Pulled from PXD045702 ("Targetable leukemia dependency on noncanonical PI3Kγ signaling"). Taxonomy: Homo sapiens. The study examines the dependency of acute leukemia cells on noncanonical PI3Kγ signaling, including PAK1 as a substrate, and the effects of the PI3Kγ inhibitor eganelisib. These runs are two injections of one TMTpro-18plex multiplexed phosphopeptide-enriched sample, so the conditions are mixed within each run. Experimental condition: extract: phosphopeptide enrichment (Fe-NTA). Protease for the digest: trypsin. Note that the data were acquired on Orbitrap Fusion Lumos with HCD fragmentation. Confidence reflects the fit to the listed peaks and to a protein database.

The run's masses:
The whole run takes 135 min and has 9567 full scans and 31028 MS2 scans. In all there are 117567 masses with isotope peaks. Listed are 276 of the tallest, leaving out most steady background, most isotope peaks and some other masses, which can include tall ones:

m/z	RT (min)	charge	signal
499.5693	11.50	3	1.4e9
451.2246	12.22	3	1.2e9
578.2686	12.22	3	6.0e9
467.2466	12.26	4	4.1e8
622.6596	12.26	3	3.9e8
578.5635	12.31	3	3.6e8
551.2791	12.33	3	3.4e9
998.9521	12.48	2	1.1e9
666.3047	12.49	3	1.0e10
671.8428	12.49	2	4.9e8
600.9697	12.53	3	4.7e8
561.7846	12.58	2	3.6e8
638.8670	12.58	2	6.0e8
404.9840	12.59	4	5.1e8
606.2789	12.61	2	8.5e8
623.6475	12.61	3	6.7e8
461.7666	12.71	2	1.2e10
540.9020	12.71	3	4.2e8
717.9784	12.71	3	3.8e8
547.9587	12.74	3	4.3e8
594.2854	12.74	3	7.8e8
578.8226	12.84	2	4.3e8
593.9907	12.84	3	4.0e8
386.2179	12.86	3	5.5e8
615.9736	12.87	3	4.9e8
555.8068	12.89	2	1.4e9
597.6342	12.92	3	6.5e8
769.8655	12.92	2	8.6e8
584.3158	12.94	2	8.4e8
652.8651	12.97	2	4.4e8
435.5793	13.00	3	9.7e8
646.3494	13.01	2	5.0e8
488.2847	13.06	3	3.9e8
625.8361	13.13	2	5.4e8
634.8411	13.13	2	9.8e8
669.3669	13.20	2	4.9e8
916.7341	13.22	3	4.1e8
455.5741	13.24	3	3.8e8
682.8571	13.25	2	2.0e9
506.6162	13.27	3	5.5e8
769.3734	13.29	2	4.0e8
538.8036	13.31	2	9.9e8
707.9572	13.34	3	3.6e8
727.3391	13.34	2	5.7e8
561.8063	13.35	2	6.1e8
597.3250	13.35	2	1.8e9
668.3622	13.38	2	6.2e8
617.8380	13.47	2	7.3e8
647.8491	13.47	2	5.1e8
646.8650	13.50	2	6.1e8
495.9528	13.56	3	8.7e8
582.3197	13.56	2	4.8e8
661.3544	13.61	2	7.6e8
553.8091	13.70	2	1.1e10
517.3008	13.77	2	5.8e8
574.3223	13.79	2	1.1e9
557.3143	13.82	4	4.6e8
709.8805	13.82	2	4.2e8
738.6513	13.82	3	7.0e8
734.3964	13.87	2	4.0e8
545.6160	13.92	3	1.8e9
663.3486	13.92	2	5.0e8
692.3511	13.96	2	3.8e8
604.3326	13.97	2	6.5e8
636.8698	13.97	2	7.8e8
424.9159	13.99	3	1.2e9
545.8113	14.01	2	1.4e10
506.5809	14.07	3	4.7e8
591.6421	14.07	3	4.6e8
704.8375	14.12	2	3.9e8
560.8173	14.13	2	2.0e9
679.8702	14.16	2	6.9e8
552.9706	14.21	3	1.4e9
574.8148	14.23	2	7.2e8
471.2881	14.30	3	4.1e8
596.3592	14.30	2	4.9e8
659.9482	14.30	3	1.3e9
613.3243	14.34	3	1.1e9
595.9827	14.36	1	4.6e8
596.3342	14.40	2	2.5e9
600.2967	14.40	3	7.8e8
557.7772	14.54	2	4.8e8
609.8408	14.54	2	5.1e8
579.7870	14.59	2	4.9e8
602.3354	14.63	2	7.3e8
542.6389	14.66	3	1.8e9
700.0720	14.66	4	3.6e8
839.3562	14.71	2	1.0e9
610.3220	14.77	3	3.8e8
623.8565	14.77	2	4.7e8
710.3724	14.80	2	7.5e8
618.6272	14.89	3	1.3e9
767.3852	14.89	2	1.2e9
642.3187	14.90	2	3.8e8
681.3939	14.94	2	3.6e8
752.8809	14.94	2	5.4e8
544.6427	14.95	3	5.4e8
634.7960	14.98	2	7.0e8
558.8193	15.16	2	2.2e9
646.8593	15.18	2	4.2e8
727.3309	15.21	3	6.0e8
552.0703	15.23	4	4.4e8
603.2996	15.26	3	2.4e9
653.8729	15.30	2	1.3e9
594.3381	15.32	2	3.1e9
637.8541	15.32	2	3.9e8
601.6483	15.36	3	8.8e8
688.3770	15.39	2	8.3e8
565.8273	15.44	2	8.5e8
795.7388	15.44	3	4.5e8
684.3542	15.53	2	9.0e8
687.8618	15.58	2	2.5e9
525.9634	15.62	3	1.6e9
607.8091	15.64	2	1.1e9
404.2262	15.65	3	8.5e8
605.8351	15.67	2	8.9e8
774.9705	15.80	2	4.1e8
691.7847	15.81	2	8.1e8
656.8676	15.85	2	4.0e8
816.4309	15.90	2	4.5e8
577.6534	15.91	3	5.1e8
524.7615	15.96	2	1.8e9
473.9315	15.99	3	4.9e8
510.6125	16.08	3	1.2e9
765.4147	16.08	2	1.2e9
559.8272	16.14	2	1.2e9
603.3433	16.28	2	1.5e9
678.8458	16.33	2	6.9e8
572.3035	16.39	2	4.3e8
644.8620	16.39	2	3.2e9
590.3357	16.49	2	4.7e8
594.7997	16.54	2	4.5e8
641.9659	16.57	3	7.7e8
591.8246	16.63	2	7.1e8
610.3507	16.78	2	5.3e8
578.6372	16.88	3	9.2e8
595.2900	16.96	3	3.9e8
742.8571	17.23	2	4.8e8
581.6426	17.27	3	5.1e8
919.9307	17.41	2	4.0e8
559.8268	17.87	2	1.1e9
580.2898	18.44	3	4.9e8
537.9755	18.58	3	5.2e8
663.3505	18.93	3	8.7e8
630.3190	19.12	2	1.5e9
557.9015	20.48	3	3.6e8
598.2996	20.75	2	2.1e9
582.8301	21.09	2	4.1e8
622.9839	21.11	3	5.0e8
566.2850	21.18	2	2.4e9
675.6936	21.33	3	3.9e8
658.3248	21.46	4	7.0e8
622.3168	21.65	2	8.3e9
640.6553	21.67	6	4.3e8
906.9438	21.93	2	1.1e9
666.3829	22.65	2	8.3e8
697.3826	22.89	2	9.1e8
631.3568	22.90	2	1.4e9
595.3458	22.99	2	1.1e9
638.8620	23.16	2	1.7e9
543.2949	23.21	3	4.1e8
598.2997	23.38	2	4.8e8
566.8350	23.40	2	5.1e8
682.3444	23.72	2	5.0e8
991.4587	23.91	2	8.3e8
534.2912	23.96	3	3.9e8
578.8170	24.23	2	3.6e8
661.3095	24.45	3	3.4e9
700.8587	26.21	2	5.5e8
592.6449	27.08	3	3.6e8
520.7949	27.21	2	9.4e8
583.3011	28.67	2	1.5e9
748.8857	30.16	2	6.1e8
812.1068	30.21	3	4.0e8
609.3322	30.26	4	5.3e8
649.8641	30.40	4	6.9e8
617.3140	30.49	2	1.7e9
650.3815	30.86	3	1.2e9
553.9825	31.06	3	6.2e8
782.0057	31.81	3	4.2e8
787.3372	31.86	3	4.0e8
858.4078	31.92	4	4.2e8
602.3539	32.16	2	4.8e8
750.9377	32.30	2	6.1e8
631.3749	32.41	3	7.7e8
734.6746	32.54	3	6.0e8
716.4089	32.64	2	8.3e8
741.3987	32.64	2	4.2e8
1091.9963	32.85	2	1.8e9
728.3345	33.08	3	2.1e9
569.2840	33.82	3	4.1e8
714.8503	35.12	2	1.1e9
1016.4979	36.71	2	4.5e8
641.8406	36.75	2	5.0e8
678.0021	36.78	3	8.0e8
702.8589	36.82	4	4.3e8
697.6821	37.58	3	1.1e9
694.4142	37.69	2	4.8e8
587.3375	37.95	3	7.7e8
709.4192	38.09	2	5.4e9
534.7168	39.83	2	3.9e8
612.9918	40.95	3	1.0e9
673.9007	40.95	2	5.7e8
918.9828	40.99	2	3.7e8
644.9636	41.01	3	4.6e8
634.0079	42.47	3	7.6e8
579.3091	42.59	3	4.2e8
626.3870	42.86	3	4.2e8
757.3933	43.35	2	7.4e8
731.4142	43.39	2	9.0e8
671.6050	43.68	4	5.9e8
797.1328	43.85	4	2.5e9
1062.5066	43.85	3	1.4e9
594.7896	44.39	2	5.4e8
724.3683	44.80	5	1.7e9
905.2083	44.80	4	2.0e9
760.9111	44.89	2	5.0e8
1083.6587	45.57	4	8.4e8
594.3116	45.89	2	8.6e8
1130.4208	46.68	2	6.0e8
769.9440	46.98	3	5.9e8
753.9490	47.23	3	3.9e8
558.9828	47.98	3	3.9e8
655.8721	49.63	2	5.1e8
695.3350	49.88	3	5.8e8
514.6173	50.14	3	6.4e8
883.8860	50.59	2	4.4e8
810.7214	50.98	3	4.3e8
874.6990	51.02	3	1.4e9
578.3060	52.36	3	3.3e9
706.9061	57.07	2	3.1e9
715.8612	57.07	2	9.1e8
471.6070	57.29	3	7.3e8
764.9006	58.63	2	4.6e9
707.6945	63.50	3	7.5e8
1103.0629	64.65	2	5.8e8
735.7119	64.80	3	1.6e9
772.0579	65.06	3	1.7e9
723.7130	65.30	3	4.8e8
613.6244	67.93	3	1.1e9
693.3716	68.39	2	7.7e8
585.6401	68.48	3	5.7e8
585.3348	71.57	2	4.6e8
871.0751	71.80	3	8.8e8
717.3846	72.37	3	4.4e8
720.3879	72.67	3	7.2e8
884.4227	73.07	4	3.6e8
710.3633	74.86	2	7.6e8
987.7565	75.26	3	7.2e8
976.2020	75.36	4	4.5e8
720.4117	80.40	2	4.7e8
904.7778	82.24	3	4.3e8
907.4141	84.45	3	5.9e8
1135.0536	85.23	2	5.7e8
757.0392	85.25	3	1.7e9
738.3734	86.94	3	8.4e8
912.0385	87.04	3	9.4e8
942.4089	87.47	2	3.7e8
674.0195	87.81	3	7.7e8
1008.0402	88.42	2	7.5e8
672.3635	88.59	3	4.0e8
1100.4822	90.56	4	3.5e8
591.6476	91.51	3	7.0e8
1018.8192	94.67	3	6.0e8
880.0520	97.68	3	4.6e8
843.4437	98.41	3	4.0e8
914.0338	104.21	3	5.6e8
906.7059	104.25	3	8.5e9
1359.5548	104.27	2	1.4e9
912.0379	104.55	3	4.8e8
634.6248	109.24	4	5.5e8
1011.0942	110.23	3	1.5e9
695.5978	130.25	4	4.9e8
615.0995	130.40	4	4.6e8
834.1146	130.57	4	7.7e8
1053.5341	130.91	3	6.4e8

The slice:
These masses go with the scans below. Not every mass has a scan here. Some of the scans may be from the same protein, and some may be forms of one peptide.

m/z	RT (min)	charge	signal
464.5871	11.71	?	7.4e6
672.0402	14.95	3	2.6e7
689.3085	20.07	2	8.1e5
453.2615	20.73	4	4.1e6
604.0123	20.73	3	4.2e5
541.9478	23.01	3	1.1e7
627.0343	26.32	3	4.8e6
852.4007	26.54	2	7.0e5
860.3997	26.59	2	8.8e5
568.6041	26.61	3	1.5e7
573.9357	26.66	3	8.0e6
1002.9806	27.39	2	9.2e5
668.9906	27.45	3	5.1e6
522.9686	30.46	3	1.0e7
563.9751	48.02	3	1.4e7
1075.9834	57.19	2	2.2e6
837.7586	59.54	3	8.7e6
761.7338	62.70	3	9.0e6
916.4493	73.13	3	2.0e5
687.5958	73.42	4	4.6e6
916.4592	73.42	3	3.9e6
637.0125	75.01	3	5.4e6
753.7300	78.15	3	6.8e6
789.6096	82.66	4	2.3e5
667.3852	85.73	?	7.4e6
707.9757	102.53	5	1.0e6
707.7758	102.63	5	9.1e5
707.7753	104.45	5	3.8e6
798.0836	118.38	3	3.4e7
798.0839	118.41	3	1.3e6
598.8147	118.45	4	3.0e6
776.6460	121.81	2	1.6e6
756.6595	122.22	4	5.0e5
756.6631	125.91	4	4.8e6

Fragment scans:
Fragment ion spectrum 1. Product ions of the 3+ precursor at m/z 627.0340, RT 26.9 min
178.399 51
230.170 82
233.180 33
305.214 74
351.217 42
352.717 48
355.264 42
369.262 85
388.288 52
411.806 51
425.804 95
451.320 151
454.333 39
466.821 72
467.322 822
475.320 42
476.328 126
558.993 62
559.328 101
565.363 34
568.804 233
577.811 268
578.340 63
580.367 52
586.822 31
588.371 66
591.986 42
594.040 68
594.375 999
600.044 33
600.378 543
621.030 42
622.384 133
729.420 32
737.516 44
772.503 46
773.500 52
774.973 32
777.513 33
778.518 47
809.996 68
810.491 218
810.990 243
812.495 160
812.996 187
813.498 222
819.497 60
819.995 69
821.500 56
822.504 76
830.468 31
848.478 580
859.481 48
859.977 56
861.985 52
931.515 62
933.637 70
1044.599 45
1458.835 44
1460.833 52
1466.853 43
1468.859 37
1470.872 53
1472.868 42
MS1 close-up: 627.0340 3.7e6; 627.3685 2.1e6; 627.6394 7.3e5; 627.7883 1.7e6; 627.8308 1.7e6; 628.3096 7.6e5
Fragment annotation: 594.375 precursor-H3PO4+++; 467.322 b3-H3PO4++; 848.478 y5; 451.320 y1; 622.384 y3; 425.804 b2++; 369.262 b1++; 305.214 cleaved tag; 933.637 b3-H3PO4; 931.515 y6-H3PO4; 580.367 b5-H3PO4++; 1044.599 y7-H3PO4; 737.516 b1; 621.030 precursor-H2O+++; 565.363 y2; 830.468 y5-H2O
Likeliest peptide: (+304.21)-K(+304.21)LT(+79.97)PEGNK(+304.21) [confident, 99%]
Source protein: TBC1 domain family member 2B (TBC1D2B, Q9UPU7)

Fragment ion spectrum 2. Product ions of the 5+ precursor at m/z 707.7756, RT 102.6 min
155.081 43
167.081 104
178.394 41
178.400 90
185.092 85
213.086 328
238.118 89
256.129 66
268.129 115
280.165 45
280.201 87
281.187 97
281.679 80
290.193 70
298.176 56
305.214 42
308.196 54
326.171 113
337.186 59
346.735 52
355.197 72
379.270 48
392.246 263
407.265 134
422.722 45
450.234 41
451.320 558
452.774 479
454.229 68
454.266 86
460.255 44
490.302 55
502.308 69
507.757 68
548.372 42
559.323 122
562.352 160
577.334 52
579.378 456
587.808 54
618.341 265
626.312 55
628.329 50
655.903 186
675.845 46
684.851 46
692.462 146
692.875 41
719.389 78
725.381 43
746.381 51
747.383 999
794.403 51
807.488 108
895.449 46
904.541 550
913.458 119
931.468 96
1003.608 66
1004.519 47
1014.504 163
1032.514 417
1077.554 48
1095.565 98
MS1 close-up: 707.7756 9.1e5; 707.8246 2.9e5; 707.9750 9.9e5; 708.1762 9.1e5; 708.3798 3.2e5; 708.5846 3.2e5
Fragment annotation: 747.383 b4; 451.320 y1; 904.541 y5; 452.774 y5++; 579.378 y2; 1032.514 b7; 213.086 int PD; 618.341 b3; 392.246 b1; 655.903 y9++; 1014.504 b7-H2O; 562.352 y2-NH3; 692.462 y3; 407.265 int PPIV; 913.458 b6-H2O; 326.171 int PDI; 807.488 y4; 167.081 int PS-H2O; 931.468 b6; 238.118 int TPG-H2O; 185.092 int PS; 281.679 y2-NH3++; 719.389 a4; 290.193 y2++; 502.308 y6++; 454.229 int PDIQ; 1003.608 y6; 256.129 int TPG; 298.176 int PSI; 308.196 int PPI; 346.735 y3++; 1004.519 a7; 280.165 int PSI-H2O; 155.081 int PG; 305.214 cleaved tag
Likeliest peptide: (+304.21)-SPEEPSTPGT(+79.97)VVSSPSISTPPIVPDIQK(+304.21) [unlikely, 35%]; (+304.21)-SPEEPST(+79.97)PGTVVSSPSISTPPIVPDIQK(+304.21) [unlikely, 15%]; (+304.21)-SPEEPSTPGTVVSS(+79.97)PSISTPPIVPDIQK(+304.21) [unlikely, 15%]; (+304.21)-SPEEPSTPGTVVSSPSIST(+79.97)PPIVPDIQK(+304.21) [unlikely, 10%]
Source protein: Pre-mRNA cleavage complex 2 protein Pcf11 (PCF11, O94913), if the peptide is right

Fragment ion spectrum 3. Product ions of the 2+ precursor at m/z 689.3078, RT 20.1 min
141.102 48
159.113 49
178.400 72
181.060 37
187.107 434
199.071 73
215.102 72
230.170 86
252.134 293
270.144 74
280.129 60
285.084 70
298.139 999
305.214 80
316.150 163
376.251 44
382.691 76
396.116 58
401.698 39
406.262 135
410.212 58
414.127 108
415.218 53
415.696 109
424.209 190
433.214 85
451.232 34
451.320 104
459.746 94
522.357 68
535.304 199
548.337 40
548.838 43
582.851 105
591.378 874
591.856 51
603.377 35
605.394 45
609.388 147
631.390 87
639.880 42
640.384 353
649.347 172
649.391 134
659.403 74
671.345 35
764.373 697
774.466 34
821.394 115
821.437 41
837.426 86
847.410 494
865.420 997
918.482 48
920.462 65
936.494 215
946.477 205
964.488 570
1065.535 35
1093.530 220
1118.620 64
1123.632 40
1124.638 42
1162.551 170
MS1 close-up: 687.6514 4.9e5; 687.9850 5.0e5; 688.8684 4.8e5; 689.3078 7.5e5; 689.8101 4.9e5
Fragment annotation: 865.420 b5; 764.373 b4; 964.488 b6; 847.410 b5-H2O; 187.107 y2-H3PO4; 1093.530 b7; 936.494 a6; 946.477 b6-H2O; 535.304 b2; 649.347 b3; 1162.551 b8-H3PO4; 316.150 y3-H3PO4; 406.262 b1; 414.127 y3; 837.426 a5; 305.214 cleaved tag; 285.084 y2; 396.116 y3-H2O; 415.218 y4-H3PO4; 1065.535 a7
Likeliest peptide: (+304.21)-TENDTVES(+79.97)V [confident, 99%]
Source protein: Pre-mRNA cleavage complex 2 protein Pcf11 (PCF11, O94913)

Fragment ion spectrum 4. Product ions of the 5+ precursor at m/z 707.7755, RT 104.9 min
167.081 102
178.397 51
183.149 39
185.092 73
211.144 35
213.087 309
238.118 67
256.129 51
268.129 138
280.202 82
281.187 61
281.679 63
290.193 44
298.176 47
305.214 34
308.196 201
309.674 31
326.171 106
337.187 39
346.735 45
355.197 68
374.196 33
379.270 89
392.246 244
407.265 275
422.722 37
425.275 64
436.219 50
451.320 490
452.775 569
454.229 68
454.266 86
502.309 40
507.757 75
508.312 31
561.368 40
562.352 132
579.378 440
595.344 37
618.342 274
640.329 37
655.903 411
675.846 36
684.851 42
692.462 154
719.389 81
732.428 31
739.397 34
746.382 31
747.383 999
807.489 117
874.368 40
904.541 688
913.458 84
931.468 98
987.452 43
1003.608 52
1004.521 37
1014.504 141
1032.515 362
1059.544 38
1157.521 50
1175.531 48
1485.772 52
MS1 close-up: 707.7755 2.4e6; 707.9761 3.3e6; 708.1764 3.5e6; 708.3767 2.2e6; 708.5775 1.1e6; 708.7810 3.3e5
Fragment annotation: 747.383 b4; 904.541 y5; 452.775 y5++; 451.320 y1; 579.378 y2; 655.903 y9++; 1032.515 b7; 213.087 int PD; 407.265 int PPIV; 618.342 b3; 392.246 b1; 308.196 int PPI; 692.462 y3; 1014.504 b7-H2O; 562.352 y2-NH3; 807.489 y4; 326.171 int PDI; 167.081 int PS-H2O; 931.468 b6; 454.266 int PGTVV; 913.458 b6-H2O; 719.389 a4; 185.092 int PS; 355.197 int PGTV; 454.229 int PDIQ; 238.118 int TPG-H2O; 281.679 y2-NH3++; 1003.608 y6; 1485.772 b12; 256.129 int TPG; 298.176 int PSI; 346.735 y3++; 290.193 y2++; 561.368 y2-H2O; 502.309 y6++; 183.149 int PI-CO; 1004.521 a7; 211.144 int PI; 305.214 cleaved tag
Likeliest peptide: (+304.21)-SPEEPSTPGTVVSS(+79.97)PSISTPPIVPDIQK(+304.21) [unlikely, 25%]; (+304.21)-SPEEPSTPGTVVSSPSIST(+79.97)PPIVPDIQK(+304.21) [unlikely, 25%]; (+304.21)-SPEEPSTPGTVVSSPSIS(+79.97)TPPIVPDIQK(+304.21) [unlikely, 20%]; (+304.21)-SPEEPSTPGT(+79.97)VVSSPSISTPPIVPDIQK(+304.21) [unlikely, 10%]
Source protein: Pre-mRNA cleavage complex 2 protein Pcf11 (PCF11, O94913), if the peptide is right

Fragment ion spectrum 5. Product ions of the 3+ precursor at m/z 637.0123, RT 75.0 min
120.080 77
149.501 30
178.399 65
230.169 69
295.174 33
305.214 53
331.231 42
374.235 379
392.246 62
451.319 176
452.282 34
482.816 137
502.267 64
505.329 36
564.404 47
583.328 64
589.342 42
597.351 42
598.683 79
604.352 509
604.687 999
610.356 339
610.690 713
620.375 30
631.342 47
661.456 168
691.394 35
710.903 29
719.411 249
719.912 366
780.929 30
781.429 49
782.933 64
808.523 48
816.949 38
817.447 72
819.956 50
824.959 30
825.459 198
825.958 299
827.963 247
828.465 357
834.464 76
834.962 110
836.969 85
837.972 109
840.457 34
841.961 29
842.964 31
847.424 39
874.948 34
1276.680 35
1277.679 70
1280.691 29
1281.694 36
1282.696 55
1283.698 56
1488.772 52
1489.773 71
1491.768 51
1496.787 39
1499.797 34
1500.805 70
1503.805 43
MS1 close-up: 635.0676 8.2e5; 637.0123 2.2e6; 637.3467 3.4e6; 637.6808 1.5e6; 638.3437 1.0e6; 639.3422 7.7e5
Fragment annotation: 604.687 precursor-H3PO4+++ isotope; 604.352 precursor-H3PO4+++; 719.912 y9++ isotope; 719.411 y9++; 451.319 y1; 661.456 y3; 482.816 y5++; 120.080 immonium F; 502.267 b6-H3PO4++; 305.214 cleaved tag; 808.523 y4; 631.342 precursor-NH3+++; 564.404 y2; 331.231 y3++; 597.351 y7++; 847.424 b5-H3PO4; 710.903 y9-NH3++
Likeliest peptide: (+304.21)-S(+79.97)PFNDRFPLK(+304.21) [confident, 99%]
Source protein: Pre-mRNA cleavage complex 2 protein Pcf11 (PCF11, O94913)

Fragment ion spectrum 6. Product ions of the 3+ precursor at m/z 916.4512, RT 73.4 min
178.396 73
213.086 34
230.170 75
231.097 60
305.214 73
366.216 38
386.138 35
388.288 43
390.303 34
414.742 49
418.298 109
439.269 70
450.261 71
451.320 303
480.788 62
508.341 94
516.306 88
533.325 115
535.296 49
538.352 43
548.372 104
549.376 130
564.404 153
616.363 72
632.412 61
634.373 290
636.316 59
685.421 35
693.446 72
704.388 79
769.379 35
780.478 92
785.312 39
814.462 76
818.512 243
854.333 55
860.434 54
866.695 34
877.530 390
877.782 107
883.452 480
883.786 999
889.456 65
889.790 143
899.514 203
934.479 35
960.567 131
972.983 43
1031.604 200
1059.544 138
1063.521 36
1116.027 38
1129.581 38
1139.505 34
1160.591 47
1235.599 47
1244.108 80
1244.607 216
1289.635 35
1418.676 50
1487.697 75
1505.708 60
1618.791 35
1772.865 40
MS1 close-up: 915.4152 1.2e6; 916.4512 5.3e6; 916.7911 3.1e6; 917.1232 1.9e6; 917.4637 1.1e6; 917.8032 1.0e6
Fragment annotation: 877.530 y5; 451.320 y1; 634.373 b3; 899.514 b6; 1031.604 y7-H3PO4; 564.404 y2; 1059.544 b7; 960.567 y6-H3PO4; 533.325 b2; 418.298 b1; 780.478 y4; 516.306 y7-H3PO4++; 1487.697 b11-H2O; 305.214 cleaved tag; 693.446 y3; 616.363 b3-H2O; 439.269 y5++; 480.788 y6-H3PO4++; 1505.708 b11; 231.097 int TE; 1418.676 b10; 1160.591 b8; 1772.865 b14-H3PO4; 1129.581 y7; 1618.791 b12; 1289.635 b9; 390.303 a1; 213.086 int TE-H2O
Likeliest peptide: (+304.21)-IDTPPAC(+57.02)TEESIAT(+79.97)PSEIK(+304.21) [probable, 90%]
Source protein: Pre-mRNA cleavage complex 2 protein Pcf11 (PCF11, O94913)

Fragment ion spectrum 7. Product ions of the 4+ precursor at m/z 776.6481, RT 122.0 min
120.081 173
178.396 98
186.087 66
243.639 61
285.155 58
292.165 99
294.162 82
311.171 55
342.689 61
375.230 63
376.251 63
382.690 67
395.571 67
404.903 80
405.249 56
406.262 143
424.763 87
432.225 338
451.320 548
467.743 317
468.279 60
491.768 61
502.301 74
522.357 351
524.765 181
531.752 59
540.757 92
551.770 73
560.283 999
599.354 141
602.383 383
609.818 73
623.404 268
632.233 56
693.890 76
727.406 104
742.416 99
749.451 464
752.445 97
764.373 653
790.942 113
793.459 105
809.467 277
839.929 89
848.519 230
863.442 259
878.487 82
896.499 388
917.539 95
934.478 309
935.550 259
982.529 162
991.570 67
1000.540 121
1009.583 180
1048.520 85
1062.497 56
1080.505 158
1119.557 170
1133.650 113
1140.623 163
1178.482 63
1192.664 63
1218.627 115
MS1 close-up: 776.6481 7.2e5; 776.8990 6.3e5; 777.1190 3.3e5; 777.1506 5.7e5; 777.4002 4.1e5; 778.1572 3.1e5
Fragment annotation: 749.451 b4; 602.383 b3; 935.550 b6; 848.519 b5; 120.081 immonium F; 1080.505 y10-H3PO4; 406.262 b1; 599.354 int PPPPPL; 1133.650 b8; 292.165 int PPP; 917.539 b6-H2O; 540.757 y10-H3PO4++; 839.929 y16-H3PO4++; 502.301 int PPPPL; 1178.482 y10; 405.249 int PPPL
Likeliest peptide: (+304.21)-TPVFVSPTPPPPPPPLPSALS(+79.97)TS(+79.97)SLR [unlikely, 20%]; (+304.21)-TPVFVSPTPPPPPPPLPSALS(+79.97)TSS(+79.97)LR [unlikely, 15%]; (+304.21)-TPVFVSPTPPPPPPPLPSALSTS(+79.97)S(+79.97)LR [unlikely, 10%]; (+304.21)-TPVFVSPTPPPPPPPLPS(+79.97)ALS(+79.97)TSSLR [unlikely, 10%]
Source protein: Actin-binding protein WASF1 (WASF1, Q92558), if the peptide is right
Likely co-fragmented peptide: (+304.21)-AEGSDVANAVLDGADC(+57.02)IMLSGETAK(+304.21) [z=4] - 451.320 y1; 522.357 y2; 623.404 y3; 752.445 y4; 764.373 b5; 809.467 y5; 863.442 b6; 896.499 y6; 934.478 b7; 1009.583 y7; 1048.520 b8; 1119.557 b9; 1140.623 y8; 1218.627 b10

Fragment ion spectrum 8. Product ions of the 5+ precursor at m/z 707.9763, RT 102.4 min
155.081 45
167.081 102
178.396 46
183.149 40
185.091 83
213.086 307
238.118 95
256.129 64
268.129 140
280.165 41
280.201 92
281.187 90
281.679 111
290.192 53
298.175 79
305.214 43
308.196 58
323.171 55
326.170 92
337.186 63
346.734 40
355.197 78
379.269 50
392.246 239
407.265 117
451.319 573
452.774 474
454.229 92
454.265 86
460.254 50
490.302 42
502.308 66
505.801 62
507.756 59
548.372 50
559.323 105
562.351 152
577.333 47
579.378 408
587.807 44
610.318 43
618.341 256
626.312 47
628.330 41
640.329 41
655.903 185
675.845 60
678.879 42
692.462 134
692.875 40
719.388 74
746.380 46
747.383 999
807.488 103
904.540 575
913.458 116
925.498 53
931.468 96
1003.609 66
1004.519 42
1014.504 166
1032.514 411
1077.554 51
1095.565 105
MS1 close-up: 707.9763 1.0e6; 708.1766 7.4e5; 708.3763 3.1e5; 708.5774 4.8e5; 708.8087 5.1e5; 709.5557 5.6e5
Fragment annotation: 747.383 b4; 904.540 y5; 451.319 y1; 452.774 y5++; 1032.514 b7; 579.378 y2; 213.086 int PD; 618.341 b3; 392.246 b1; 655.903 y9++; 1014.504 b7-H2O; 562.351 y2-NH3; 692.462 y3; 407.265 int PPIV; 913.458 b6-H2O; 281.679 y2-NH3++; 807.488 y4; 167.081 int PS-H2O; 931.468 b6; 238.118 int TPG-H2O; 326.170 int PDI; 454.229 int PDIQ; 454.265 int PGTVV; 185.091 int PS; 298.175 int PSI; 355.197 int PGTV; 719.388 a4; 502.308 y6++; 1003.609 y6; 256.129 int TPG; 308.196 int PPI; 290.192 y2++; 155.081 int PG; 305.214 cleaved tag; 1004.519 a7; 280.165 int PSI-H2O; 346.734 y3++
Likeliest peptide: (+304.21)-SPEEPSTPGTVVSS(+79.97)PSISTPPIVPDIQK(+304.21) picked at isotope +1 [unlikely, 30%]; (+304.21)-SPEEPSTPGTVVSSPSIST(+79.97)PPIVPDIQK(+304.21) picked at isotope +1 [unlikely, 20%]; (+304.21)-SPEEPSTPGTVVSSPSIS(+79.97)TPPIVPDIQK(+304.21) picked at isotope +1 [unlikely, 15%]; (+304.21)-SPEEPSTPGT(+79.97)VVSSPSISTPPIVPDIQK(+304.21) picked at isotope +1 [unlikely, 10%]
Source protein: Pre-mRNA cleavage complex 2 protein Pcf11 (PCF11, O94913), if the peptide is right

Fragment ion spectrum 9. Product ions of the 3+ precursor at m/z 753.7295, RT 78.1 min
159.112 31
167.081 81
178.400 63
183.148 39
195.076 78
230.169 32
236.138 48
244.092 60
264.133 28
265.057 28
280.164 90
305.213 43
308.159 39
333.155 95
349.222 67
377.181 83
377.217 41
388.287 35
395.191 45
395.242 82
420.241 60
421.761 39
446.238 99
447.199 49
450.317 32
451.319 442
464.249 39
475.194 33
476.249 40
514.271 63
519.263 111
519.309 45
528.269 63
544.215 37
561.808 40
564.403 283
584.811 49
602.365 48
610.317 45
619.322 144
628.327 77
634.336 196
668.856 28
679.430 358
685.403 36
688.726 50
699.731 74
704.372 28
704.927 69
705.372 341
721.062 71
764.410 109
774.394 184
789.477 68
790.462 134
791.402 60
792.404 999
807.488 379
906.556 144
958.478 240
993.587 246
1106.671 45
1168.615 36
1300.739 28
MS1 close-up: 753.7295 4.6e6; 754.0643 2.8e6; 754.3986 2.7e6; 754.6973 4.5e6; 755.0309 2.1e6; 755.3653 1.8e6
Fragment annotation: 792.404 b5; 451.319 y1; 807.488 y4; 679.430 y3; 705.372 b4; 564.403 y2; 993.587 y6; 958.478 b7-H3PO4; 634.336 b3; 774.394 b5-H2O; 906.556 y5; 790.462 y4-NH3; 764.410 a5; 395.242 y4-H2O++; 789.477 y4-H2O; 244.092 int QD; 420.241 b1; 602.365 y8++; 1106.671 y7; 519.309 b2; 305.213 cleaved tag; 685.403 y10-H3PO4++; 1168.615 b9-H3PO4; 475.194 int PS(+79.97)PL; 265.057 int PS(+79.97)
Likeliest peptide: (+304.21)-DVDASPS(+79.97)PLSVQDLK(+304.21) [confident, 99%]
Source protein: SURP and G-patch domain-containing protein 1 (SUGP1, Q8IWZ8)

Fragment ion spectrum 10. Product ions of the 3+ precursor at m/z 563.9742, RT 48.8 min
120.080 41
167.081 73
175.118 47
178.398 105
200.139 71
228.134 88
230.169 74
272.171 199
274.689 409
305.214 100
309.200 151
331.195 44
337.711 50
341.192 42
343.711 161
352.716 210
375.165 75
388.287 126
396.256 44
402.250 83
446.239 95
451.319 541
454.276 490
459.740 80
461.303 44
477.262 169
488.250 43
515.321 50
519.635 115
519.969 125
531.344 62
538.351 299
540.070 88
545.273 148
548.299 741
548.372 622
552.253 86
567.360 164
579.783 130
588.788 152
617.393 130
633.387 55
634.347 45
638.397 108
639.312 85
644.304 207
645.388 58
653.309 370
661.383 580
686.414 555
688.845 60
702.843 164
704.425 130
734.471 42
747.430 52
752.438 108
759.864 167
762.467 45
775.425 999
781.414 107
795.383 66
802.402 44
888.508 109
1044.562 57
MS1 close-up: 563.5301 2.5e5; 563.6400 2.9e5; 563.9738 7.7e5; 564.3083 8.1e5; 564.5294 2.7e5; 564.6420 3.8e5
Fragment annotation: 775.425 b5; 548.299 b3; 548.372 y2; 661.383 b4; 451.319 y1; 274.689 y2++; 352.716 y4-H3PO4++; 477.262 b2; 309.200 y3-H3PO4++; 617.393 y3-H3PO4; 704.425 y4-H3PO4; 888.508 b6; 305.214 cleaved tag; 228.134 int LN; 200.139 int LN-CO; 531.344 y2-NH3; 1044.562 b8-H3PO4; 633.387 a4; 747.430 a5; 802.402 y4
Likeliest peptide: (+304.21)-GDALNLSS(+79.97)PK(+304.21) [confident, 98%]
Source protein: Zinc finger and SCAN domain-containing protein 5A (ZSCAN5A, Q9BUG6) (or a close relative)

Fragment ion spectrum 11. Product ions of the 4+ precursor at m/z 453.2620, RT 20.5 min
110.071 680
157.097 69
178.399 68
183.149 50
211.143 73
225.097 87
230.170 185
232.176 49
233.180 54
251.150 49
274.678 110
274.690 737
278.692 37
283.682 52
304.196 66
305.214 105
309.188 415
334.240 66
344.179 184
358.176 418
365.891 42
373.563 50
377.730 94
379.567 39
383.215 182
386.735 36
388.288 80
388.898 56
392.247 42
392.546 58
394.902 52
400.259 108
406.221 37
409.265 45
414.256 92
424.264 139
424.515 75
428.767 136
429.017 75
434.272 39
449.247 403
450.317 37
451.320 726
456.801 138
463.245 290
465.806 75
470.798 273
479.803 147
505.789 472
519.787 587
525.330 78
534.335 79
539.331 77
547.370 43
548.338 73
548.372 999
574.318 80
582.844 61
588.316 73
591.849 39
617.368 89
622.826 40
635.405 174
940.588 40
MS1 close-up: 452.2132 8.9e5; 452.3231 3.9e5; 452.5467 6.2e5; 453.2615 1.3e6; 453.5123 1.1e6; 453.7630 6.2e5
Fragment annotation: 548.372 y2; 274.690 y2++; 451.320 y1; 110.071 immonium H; 519.787 b6++; 358.176 b3++; 309.188 b3-H3PO4++; 463.245 b5++; 470.798 b6-H3PO4++; 635.405 y3; 428.767 precursor-H3PO4++++; 274.678 b2++; 305.214 cleaved tag; 377.730 y4-H2O++; 414.256 b5-H3PO4++; 617.368 b3-H3PO4; 225.097 int HS; 539.331 b7-H3PO4++; 429.017 precursor-H3PO4++++ isotope; 211.143 int PI; 588.316 b7++; 582.844 b8-H3PO4++; 392.546 b7+++; 183.149 int PI-CO; 251.150 int IH; 392.247 b1; 622.826 b8-H2O++; 940.588 b6-H3PO4; 434.272 y5-H2O++; 386.735 y4++
Likeliest peptide: (+304.21)-SRS(+79.97)PIIHSPK(+304.21) [confident, 99%]
Source protein: Pre-mRNA cleavage complex 2 protein Pcf11 (PCF11, O94913)

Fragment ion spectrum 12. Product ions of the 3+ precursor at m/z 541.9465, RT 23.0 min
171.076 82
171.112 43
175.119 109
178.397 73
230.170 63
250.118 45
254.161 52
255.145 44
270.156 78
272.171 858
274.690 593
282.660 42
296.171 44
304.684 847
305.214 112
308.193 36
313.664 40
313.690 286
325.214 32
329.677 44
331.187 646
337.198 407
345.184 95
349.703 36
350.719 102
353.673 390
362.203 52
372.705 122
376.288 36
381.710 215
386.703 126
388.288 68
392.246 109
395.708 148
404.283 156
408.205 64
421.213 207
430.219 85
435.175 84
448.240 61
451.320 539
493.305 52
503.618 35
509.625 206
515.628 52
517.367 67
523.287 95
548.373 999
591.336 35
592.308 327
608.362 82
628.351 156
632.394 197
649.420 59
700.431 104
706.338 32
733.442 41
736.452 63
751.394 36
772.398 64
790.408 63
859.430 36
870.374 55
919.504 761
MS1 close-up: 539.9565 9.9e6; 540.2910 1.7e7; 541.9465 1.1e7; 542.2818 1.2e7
Fragment annotation: 548.373 y2; 274.690 y2++; 451.320 y1; 592.308 b3-H3PO4; 632.394 y3-NH3; 305.214 cleaved tag; 392.246 b1; 523.287 b2; 736.452 y4; 790.408 b5-H3PO4; 649.420 y3; 870.374 b5-H2O; 325.214 y3++
Likeliest peptide: (+304.21)-SMS(+79.97)PTSTPK(+304.21) [confident, 98%]
Source protein: Pre-mRNA cleavage complex 2 protein Pcf11 (PCF11, O94913)

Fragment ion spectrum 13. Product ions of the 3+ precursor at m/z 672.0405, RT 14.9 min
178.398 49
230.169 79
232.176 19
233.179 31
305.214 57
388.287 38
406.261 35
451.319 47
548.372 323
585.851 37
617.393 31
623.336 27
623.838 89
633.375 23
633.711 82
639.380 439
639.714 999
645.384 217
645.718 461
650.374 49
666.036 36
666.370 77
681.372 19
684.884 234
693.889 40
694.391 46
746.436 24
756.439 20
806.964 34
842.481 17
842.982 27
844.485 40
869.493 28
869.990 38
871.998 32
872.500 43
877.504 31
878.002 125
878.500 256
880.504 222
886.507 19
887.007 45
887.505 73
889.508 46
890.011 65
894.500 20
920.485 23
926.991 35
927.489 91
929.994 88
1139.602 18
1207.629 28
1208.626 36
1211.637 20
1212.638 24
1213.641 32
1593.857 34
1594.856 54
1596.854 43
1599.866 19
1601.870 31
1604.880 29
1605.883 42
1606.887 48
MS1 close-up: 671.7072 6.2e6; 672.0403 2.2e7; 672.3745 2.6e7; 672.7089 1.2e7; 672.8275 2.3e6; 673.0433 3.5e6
Fragment annotation: 639.714 precursor-H3PO4+++ isotope; 639.380 precursor-H3PO4+++; 548.372 y2; 684.884 b8-H3PO4++; 666.370 precursor-NH3+++; 305.214 cleaved tag; 650.374 b7++; 451.319 y1; 585.851 b6++; 666.036 precursor-H2O+++; 406.261 b1; 617.393 y3-H3PO4; 746.436 y4-H3PO4; 681.372 b4
Likeliest peptide: (+304.21)-TSSTGK(+304.21)ES(+79.97)PK(+304.21) [confident, 99%]
Source protein: Cyclin-dependent kinase 14 (CDK14, O94921)

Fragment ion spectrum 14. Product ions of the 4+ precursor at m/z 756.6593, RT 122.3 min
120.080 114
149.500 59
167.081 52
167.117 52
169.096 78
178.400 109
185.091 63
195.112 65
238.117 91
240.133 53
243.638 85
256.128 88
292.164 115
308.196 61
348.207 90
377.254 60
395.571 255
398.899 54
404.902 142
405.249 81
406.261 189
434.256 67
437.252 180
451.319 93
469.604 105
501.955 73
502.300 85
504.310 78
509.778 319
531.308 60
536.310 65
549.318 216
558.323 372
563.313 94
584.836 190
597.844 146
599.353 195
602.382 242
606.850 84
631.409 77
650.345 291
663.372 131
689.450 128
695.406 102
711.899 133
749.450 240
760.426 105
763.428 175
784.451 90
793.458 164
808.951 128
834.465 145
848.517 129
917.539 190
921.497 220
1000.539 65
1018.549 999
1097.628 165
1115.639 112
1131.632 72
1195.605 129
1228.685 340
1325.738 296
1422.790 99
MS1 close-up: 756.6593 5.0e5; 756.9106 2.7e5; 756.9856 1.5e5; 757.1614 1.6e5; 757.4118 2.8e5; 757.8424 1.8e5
Fragment annotation: 1018.549 y10; 1228.685 y12; 509.778 y10++; 1325.738 y13; 650.345 y6; 602.382 b3; 749.450 b4; 921.497 y9; 599.353 int PPPPPL; 917.539 b6-H3PO4; 406.261 b1; 763.428 y7; 834.465 y8; 711.899 y14++; 663.372 y13++; 1195.605 b8-H2O; 848.517 b5; 808.951 y16++; 292.164 int PPP; 120.080 immonium F; 1115.639 b8-H3PO4; 760.426 y15++; 1422.790 y14; 563.313 y5; 238.117 int PSA-H2O; 256.128 int PSA; 502.300 int PPPPL; 405.249 int PPPL; 1131.632 y11; 195.112 int PP; 1000.539 y10-H2O; 185.091 int PS; 308.196 int PPL; 167.117 int PP-CO; 167.081 int PS-H2O
Likeliest peptide: (+304.21)-TPVFVS(+79.97)PTPPPPPPPLPSALSTSSLR [probable, 95%]
Source protein: Actin-binding protein WASF1 (WASF1, Q92558)

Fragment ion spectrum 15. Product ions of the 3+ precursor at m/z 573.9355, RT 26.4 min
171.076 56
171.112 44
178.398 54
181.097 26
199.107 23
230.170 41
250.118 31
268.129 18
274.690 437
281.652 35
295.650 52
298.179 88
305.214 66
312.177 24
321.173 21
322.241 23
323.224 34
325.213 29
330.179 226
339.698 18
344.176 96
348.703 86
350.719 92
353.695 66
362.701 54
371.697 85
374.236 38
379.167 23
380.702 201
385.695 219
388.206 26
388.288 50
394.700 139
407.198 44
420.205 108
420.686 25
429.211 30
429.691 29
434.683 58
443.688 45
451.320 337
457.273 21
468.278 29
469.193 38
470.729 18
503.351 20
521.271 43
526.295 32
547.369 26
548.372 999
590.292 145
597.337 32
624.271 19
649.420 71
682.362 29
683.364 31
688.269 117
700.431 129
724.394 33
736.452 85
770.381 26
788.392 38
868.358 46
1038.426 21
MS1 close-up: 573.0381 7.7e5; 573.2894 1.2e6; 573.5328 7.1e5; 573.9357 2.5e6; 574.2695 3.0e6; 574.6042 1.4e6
Against scan 12, the neutral mass is about 95.97 Da heavier. Shared peaks include that scan's y1, y2, y2++, y3, y3++ and y4.
Fragment annotation: 548.372 y2; 274.690 y2++; 451.320 y1; 688.269 b3-H3PO4; 736.452 y4; 649.420 y3; 305.214 cleaved tag; 171.112 int PT-CO; 521.271 b2-H3PO4; 325.213 y3++; 181.097 int PT-H2O; 199.107 int PT
Likeliest peptide: (+304.21)-S(+79.97)M(+15.99)S(+79.97)PTSTPK(+304.21) [probable, 95%]
Source protein: Pre-mRNA cleavage complex 2 protein Pcf11 (PCF11, O94913)

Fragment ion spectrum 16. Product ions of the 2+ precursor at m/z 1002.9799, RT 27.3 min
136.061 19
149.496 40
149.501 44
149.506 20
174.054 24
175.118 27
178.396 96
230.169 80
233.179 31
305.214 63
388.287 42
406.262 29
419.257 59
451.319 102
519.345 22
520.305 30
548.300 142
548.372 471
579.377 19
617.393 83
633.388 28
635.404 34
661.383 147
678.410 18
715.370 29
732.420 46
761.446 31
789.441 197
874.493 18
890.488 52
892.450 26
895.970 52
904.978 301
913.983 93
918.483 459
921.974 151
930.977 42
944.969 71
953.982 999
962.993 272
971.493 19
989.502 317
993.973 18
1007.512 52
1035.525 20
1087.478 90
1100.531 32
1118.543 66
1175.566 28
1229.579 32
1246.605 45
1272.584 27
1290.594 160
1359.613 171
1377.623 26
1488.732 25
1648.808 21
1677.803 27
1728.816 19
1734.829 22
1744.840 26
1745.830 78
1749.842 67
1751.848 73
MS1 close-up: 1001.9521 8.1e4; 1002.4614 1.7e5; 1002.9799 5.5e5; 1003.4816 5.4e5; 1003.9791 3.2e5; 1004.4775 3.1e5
Fragment annotation: 548.372 y2; 918.483 b5; 989.502 y6-H3PO4; 789.441 b4; 1359.613 b9-H3PO4; 1290.594 b8; 661.383 b3; 548.300 b2; 451.319 y1; 1087.478 y6; 617.393 y3-H3PO4; 1118.543 y7-H3PO4; 305.214 cleaved tag; 419.257 b1; 890.488 a5; 732.420 y4-H3PO4; 1246.605 y8-H3PO4; 761.446 a4; 520.305 a2; 715.370 y3; 633.388 a3; 1175.566 b7; 1272.584 b8-H2O; 892.450 y5-H3PO4; 1488.732 y10-H3PO4; 993.973 precursor-H2O++
Likeliest peptide: (+304.21)-NELQEPC(+57.02)DS(+79.97)PK(+304.21) [confident, 99%]
Source protein: Pre-mRNA cleavage complex 2 protein Pcf11 (PCF11, O94913)

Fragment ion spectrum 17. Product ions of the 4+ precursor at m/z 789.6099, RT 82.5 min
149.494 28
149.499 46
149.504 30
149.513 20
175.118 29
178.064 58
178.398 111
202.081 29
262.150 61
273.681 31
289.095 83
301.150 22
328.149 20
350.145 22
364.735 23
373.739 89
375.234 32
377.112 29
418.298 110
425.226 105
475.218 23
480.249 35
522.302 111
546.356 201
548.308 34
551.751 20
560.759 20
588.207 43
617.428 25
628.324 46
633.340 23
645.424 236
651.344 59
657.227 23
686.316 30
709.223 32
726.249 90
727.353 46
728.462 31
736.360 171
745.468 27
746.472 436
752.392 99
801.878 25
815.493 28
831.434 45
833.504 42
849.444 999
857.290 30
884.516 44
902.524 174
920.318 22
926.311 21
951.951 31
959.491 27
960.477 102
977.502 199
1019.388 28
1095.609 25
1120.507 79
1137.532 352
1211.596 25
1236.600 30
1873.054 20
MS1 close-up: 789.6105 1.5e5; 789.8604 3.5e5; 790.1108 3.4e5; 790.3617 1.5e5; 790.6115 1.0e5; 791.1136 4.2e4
Fragment annotation: 849.444 y7; 746.472 b4; 1137.532 y9; 645.424 b3; 546.356 b2; 977.502 y8; 902.524 b6-H3PO4; 522.302 y4; 418.298 b1; 425.226 y7++; 960.477 y8-NH3; 752.392 y6; 289.095 int C(+57.02)Q; 1120.507 y9-NH3; 262.150 y2; 651.344 y5; 831.434 y7-H2O; 588.207 int PNC(+57.02)TD; 833.504 b5; 480.249 y8-H2O++; 375.234 y3; 728.462 b4-H2O; 1236.600 y10; 175.118 y1; 377.112 int C(+57.02)TD; 202.081 int SN; 815.493 b5-H2O; 959.491 y8-H2O; 617.428 a3; 1211.596 b8; 633.340 y5-H2O; 475.218 int PTEF; 301.150 int SNV; 560.759 y9-NH3++; 328.149 int PTE
Likeliest peptide: (+304.21)-LQVTSS(+79.97)PNC(+57.02)TDMSNVC(+57.02)QPTEFISR [confident, 98%]
Source protein: Aryl hydrocarbon receptor nuclear translocator (ARNT, P27540)

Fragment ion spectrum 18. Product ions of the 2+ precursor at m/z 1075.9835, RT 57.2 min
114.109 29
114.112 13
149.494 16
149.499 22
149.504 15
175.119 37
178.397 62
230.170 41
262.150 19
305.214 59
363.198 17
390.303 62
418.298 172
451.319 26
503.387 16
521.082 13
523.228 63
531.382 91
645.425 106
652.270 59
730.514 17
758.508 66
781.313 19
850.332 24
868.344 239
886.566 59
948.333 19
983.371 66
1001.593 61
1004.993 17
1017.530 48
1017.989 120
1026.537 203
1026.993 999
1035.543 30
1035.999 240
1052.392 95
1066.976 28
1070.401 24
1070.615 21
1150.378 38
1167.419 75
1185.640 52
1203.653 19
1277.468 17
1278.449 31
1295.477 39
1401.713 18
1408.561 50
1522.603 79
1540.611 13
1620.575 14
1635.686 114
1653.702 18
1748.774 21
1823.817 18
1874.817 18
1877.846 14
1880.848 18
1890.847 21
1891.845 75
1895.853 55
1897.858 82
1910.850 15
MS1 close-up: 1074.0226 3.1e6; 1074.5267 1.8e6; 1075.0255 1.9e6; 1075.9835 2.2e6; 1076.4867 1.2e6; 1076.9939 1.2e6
Fragment annotation: 1026.993 precursor-H3PO4++; 868.344 y7; 418.298 b1; 1635.686 y14-H3PO4; 645.425 b3; 1052.392 y9-H3PO4; 531.382 b2; 1522.603 y13-H3PO4; 1167.419 y10-H3PO4; 983.371 y8; 758.508 b4; 523.228 y4; 390.303 a1; 1001.593 b6; 305.214 cleaved tag; 652.270 y5; 886.566 b5; 1185.640 b8-H3PO4; 1408.561 y12-H3PO4; 1295.477 y11-H3PO4; 1150.378 y9; 175.119 y1; 1066.976 precursor-H2O++; 850.332 y7-H2O; 1070.615 b7-H3PO4; 262.150 y2; 781.313 y6; 1401.713 b10-H3PO4; 730.514 a4; 363.198 y3; 503.387 a2; 1620.575 y13
Likeliest peptide: (+304.21)-LLNLQDS(+79.97)DSEEC(+57.02)TSR [confident, 99%]
Source protein: Enhancer of polycomb homolog 2 (EPC2, Q52LR7)

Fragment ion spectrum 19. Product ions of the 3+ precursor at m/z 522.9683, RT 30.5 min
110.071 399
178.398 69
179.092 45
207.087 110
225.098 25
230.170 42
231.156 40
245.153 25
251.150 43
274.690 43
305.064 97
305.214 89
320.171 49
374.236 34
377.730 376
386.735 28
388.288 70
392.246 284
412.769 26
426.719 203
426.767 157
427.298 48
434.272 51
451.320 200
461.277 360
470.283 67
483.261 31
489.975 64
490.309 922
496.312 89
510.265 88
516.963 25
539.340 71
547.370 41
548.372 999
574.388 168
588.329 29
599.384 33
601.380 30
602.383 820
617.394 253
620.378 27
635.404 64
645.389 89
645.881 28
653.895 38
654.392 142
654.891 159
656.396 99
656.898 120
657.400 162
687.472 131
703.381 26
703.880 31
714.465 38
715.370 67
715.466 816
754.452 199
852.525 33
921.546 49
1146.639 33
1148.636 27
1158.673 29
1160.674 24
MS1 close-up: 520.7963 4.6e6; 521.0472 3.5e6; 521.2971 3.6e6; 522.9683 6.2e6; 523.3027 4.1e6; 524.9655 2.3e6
Against scan 11, the neutral mass is about 243.14 Da lighter. The peaks in common include that scan's b1, y1, y2 and y2++.
Fragment annotation: 548.372 y2; 490.309 precursor-H3PO4+++; 602.383 b3; 715.466 b4; 110.071 immonium H; 377.730 y4-H3PO4++; 461.277 b6-H3PO4++; 392.246 b1; 617.394 y3-H3PO4; 426.719 y4++; 451.320 y1; 754.452 y4-H3PO4; 574.388 a3; 426.767 b5++; 687.472 a4; 305.064 int HS(+79.97); 305.214 cleaved tag; 510.265 b6++; 539.340 y7-H3PO4++; 715.370 y3; 434.272 y5-H3PO4++; 921.546 b6-H3PO4; 274.690 y2++; 251.150 int IH; 852.525 b5; 483.261 y5++; 588.329 y7++; 516.963 precursor-H2O+++
Likeliest peptide: (+304.21)-SPIIHS(+79.97)PK(+304.21) [confident, 99%]
Source protein: Pre-mRNA cleavage complex 2 protein Pcf11 (PCF11, O94913)

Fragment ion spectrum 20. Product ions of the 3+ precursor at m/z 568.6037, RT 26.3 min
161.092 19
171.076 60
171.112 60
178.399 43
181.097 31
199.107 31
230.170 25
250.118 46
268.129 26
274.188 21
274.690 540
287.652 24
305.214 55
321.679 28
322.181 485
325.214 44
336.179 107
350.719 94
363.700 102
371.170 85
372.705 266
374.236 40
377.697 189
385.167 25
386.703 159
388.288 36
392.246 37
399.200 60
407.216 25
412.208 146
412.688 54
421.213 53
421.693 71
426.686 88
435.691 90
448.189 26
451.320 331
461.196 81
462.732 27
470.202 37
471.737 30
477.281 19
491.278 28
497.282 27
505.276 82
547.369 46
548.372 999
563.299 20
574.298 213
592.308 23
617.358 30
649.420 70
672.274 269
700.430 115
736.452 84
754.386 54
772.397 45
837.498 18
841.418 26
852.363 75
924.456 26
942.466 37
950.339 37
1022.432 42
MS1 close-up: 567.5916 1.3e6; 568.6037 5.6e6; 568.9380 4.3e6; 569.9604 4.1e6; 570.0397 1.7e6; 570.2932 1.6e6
Relative to scan 12, this peptide measures about 79.97 Da heavier. Recurring here: scan 12's y1, y2, y2++, y3, y3++ and y4.
Fragment annotation: 548.372 y2; 274.690 y2++; 451.320 y1; 672.274 b3-H3PO4; 736.452 y4; 505.276 b2-H3PO4; 649.420 y3; 171.112 int PT-CO; 305.214 cleaved tag; 325.214 y3++; 950.339 b5-H2O; 199.107 int PT; 181.097 int PT-H2O; 837.498 y5
Likeliest peptide: (+304.21)-S(+79.97)MS(+79.97)PTSTPK(+304.21) [confident, 98%]
Source protein: Pre-mRNA cleavage complex 2 protein Pcf11 (PCF11, O94913)

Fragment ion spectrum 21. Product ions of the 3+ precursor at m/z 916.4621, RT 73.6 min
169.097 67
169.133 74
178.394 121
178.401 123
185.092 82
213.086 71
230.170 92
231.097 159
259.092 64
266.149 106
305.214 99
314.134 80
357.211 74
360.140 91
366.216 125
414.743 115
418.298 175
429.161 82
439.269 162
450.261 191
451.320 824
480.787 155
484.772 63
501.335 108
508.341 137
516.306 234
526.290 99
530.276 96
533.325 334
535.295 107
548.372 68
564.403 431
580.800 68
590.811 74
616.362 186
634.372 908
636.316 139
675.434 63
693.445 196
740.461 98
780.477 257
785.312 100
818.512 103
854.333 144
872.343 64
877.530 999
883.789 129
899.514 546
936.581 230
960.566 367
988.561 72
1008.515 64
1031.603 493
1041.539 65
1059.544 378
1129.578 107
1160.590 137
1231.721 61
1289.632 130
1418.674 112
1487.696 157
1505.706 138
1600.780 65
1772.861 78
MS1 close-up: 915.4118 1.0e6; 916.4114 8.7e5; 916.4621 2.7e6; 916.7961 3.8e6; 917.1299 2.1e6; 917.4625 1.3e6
The same precursor as scan 6 and at about the same time. Shared peaks include scan 6's b11, y1, y2, y3, y4, y5, y5++ and y7.
Fragment annotation: 877.530 y5; 634.372 b3; 451.320 y1; 899.514 b6; 1031.603 y7-H3PO4; 564.403 y2; 1059.544 b7; 960.566 y6-H3PO4; 533.325 b2; 780.477 y4; 516.306 y7-H3PO4++; 693.445 y3; 616.362 b3-H2O; 418.298 b1; 439.269 y5++; 231.097 int TE; 1487.696 b11-H2O; 480.787 y6-H3PO4++; 1505.706 b11; 1160.590 b8; 1289.632 b9; 1418.674 b10; 1129.578 y7; 266.149 int PPA; 305.214 cleaved tag; 360.140 int TEE; 185.092 int PS; 314.134 int DTP; 1772.861 b14-H3PO4; 213.086 int TE-H2O; 169.097 int PA; 1600.780 b12-H2O; 1041.539 b7-H2O; 259.092 int EE; 1008.515 y16-H3PO4++; 675.434 y3-H2O; 1231.721 y9-H3PO4
Likeliest peptide: (+304.21)-IDTPPAC(+57.02)TEESIAT(+79.97)PSEIK(+304.21) [confident, 99%]
Source protein: Pre-mRNA cleavage complex 2 protein Pcf11 (PCF11, O94913)

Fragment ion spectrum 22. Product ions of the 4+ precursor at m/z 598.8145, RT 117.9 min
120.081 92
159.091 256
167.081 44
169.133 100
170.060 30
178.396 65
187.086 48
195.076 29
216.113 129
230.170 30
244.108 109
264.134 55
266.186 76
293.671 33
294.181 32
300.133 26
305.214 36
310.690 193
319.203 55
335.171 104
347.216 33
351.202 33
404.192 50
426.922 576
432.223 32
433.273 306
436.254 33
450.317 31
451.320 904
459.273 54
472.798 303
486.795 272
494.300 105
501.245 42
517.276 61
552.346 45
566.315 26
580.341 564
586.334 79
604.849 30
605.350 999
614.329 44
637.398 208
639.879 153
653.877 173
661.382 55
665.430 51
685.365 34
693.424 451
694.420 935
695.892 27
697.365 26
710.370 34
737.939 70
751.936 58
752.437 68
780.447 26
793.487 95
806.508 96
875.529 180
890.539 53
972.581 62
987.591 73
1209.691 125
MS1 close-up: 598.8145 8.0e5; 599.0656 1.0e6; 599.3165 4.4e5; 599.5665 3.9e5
Fragment annotation: 694.420 y3; 451.320 y1; 580.341 b2; 693.424 b3; 433.273 b1; 159.091 immonium W; 637.398 y2; 310.690 y2-NH3++; 875.529 b5-H3PO4; 216.113 int GW-CO; 244.108 int GW; 494.300 y6++; 806.508 b4; 793.487 y4; 120.081 immonium F; 987.591 y6; 972.581 b6-H3PO4; 319.203 y2++; 661.382 y10-H3PO4++; 890.539 y5; 665.430 a3; 552.346 a2; 305.214 cleaved tag; 710.370 y10++; 351.202 int PPVG; 294.181 int PPV
Likeliest peptide: (+304.21)-QFLIS(+79.97)PPAS(+79.97)PPVGWK(+304.21) [confident, 99%]
Source protein: Calcipressin-1 (RCAN1, P53805) (or a close relative)

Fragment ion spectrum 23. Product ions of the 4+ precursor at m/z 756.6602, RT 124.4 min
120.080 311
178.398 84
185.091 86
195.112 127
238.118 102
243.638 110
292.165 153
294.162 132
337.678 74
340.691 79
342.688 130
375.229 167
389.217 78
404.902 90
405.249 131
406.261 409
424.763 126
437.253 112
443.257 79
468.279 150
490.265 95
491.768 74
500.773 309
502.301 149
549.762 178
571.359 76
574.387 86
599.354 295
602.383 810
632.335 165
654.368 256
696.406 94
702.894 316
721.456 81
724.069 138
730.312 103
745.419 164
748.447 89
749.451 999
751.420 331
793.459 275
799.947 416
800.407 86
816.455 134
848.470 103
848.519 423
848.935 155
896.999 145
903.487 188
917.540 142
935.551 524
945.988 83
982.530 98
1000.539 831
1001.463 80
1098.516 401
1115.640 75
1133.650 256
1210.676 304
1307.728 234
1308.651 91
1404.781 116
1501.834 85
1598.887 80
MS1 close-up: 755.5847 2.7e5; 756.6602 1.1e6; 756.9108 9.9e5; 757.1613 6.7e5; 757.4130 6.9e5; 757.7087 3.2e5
Fragment annotation: 749.451 b4; 1000.539 y10-H3PO4; 602.383 b3; 935.551 b6; 848.519 b5; 799.947 y16-H3PO4++; 406.261 b1; 1098.516 y10; 751.420 y15-H3PO4++; 702.894 y14-H3PO4++; 120.080 immonium F; 500.773 y10-H3PO4++; 1210.676 y12-H3PO4; 599.354 int PPPPPL; 654.368 y13-H3PO4++; 1133.650 b8; 1307.728 y13-H3PO4; 903.487 y9-H3PO4; 549.762 y10++; 632.335 y6-H3PO4; 745.419 y7-H3PO4; 848.935 y16++; 292.165 int PPP; 502.301 int PPPPL; 896.999 y18-H3PO4++; 917.540 b6-H2O; 816.455 y8-H3PO4; 405.249 int PPPL; 195.112 int PP; 1404.781 y14-H3PO4; 730.312 y6; 848.470 y17-H3PO4++; 490.265 int PTPPP; 1308.651 y12; 800.407 y15++; 185.091 int SP; 574.387 a3; 1501.834 y15-H3PO4; 945.988 y18++; 721.456 a4; 1598.887 y16-H3PO4; 1001.463 y9; 389.217 int PPPP; 1115.640 b8-H2O
Likeliest peptide: (+304.21)-TPVFVSPTPPPPPPPLPSALSTS(+79.97)SLR [possible, 40%]; (+304.21)-TPVFVSPTPPPPPPPLPSALS(+79.97)TSSLR [unlikely, 30%]; (+304.21)-TPVFVSPTPPPPPPPLPSALSTSS(+79.97)LR [unlikely, 20%]; (+304.21)-TPVFVSPTPPPPPPPLPSALST(+79.97)SSLR [unlikely, 10%]
Source protein: Actin-binding protein WASF1 (WASF1, Q92558)

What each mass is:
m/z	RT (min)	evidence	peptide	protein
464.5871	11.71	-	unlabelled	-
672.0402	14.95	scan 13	(+304.21)-TSSTGK(+304.21)ES(+79.97)PK(+304.21)	CDK14
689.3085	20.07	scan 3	(+304.21)-TENDTVES(+79.97)V	PCF11
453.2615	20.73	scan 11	(+304.21)-SRS(+79.97)PIIHSPK(+304.21)	PCF11
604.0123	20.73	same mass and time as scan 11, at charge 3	(+304.21)-SRS(+79.97)PIIHSPK(+304.21)	PCF11
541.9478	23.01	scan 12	(+304.21)-SMS(+79.97)PTSTPK(+304.21)	PCF11
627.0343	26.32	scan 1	(+304.21)-K(+304.21)LT(+79.97)PEGNK(+304.21)	TBC1D2B
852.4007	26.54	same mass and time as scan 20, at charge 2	(+304.21)-S(+79.97)MS(+79.97)PTSTPK(+304.21)	PCF11
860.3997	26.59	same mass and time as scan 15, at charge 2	(+304.21)-S(+79.97)M(+15.99)S(+79.97)PTSTPK(+304.21)	PCF11
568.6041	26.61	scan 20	(+304.21)-S(+79.97)MS(+79.97)PTSTPK(+304.21)	PCF11
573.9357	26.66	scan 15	(+304.21)-S(+79.97)M(+15.99)S(+79.97)PTSTPK(+304.21)	PCF11
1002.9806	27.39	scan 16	(+304.21)-NELQEPC(+57.02)DS(+79.97)PK(+304.21)	PCF11
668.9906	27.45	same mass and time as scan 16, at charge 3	(+304.21)-NELQEPC(+57.02)DS(+79.97)PK(+304.21)	PCF11
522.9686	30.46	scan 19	(+304.21)-SPIIHS(+79.97)PK(+304.21)	PCF11
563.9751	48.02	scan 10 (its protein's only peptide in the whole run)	(+304.21)-GDALNLSS(+79.97)PK(+304.21)	ZSCAN5A (or a close relative) (rests on one peptide)
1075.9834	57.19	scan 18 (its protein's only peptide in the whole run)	(+304.21)-LLNLQDS(+79.97)DSEEC(+57.02)TSR	EPC2 (rests on one peptide)
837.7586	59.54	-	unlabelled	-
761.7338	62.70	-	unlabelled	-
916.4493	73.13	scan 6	(+304.21)-IDTPPAC(+57.02)TEESIAT(+79.97)PSEIK(+304.21)	PCF11
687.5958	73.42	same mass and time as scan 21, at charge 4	(+304.21)-IDTPPAC(+57.02)TEESIAT(+79.97)PSEIK(+304.21)	PCF11
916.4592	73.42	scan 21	(+304.21)-IDTPPAC(+57.02)TEESIAT(+79.97)PSEIK(+304.21)	PCF11
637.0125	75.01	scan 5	(+304.21)-S(+79.97)PFNDRFPLK(+304.21)	PCF11
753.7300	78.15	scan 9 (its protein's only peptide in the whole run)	(+304.21)-DVDASPS(+79.97)PLSVQDLK(+304.21)	SUGP1 (rests on one peptide)
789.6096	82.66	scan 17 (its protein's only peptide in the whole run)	(+304.21)-LQVTSS(+79.97)PNC(+57.02)TDMSNVC(+57.02)QPTEFISR	ARNT (rests on one peptide)
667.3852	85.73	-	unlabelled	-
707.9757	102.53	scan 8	(+304.21)-SPEEPSTPGTVVSS(+79.97)PSISTPPIVPDIQK(+304.21) picked at isotope +1 (only a guess)	PCF11, if the peptide is right
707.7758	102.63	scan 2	(+304.21)-SPEEPSTPGT(+79.97)VVSSPSISTPPIVPDIQK(+304.21) (only a guess)	PCF11, if the peptide is right
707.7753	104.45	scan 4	(+304.21)-SPEEPSTPGTVVSS(+79.97)PSISTPPIVPDIQK(+304.21) (only a guess)	PCF11, if the peptide is right
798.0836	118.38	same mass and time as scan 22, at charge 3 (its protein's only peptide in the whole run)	(+304.21)-QFLIS(+79.97)PPAS(+79.97)PPVGWK(+304.21)	RCAN1 (or a close relative) (rests on one peptide)
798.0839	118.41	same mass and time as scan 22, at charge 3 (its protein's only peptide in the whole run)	(+304.21)-QFLIS(+79.97)PPAS(+79.97)PPVGWK(+304.21)	RCAN1 (or a close relative) (rests on one peptide)
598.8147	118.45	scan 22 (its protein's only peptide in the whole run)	(+304.21)-QFLIS(+79.97)PPAS(+79.97)PPVGWK(+304.21)	RCAN1 (or a close relative) (rests on one peptide)
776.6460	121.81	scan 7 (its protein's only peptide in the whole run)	(+304.21)-TPVFVSPTPPPPPPPLPSALS(+79.97)TS(+79.97)SLR (only a guess)	WASF1, if the peptide is right (rests on one peptide)
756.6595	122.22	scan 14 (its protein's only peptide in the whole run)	(+304.21)-TPVFVS(+79.97)PTPPPPPPPLPSALSTSSLR	WASF1 (rests on one peptide)
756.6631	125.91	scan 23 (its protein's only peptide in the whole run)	(+304.21)-TPVFVSPTPPPPPPPLPSALSTS(+79.97)SLR (site uncertain)	WASF1 (rests on one peptide)

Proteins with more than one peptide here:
- Scans 3, 5, 6, 11, 12, 15, 16, 19, 20 and 21: 7 peptides of Pre-mRNA cleavage complex 2 protein Pcf11 (PCF11, O94913). These scans cover residues 487-496, 509-517, 705-714, 1512-1522 and 1528-1555 of its 1555 residues. Scans 2, 4 and 8 may belong here too.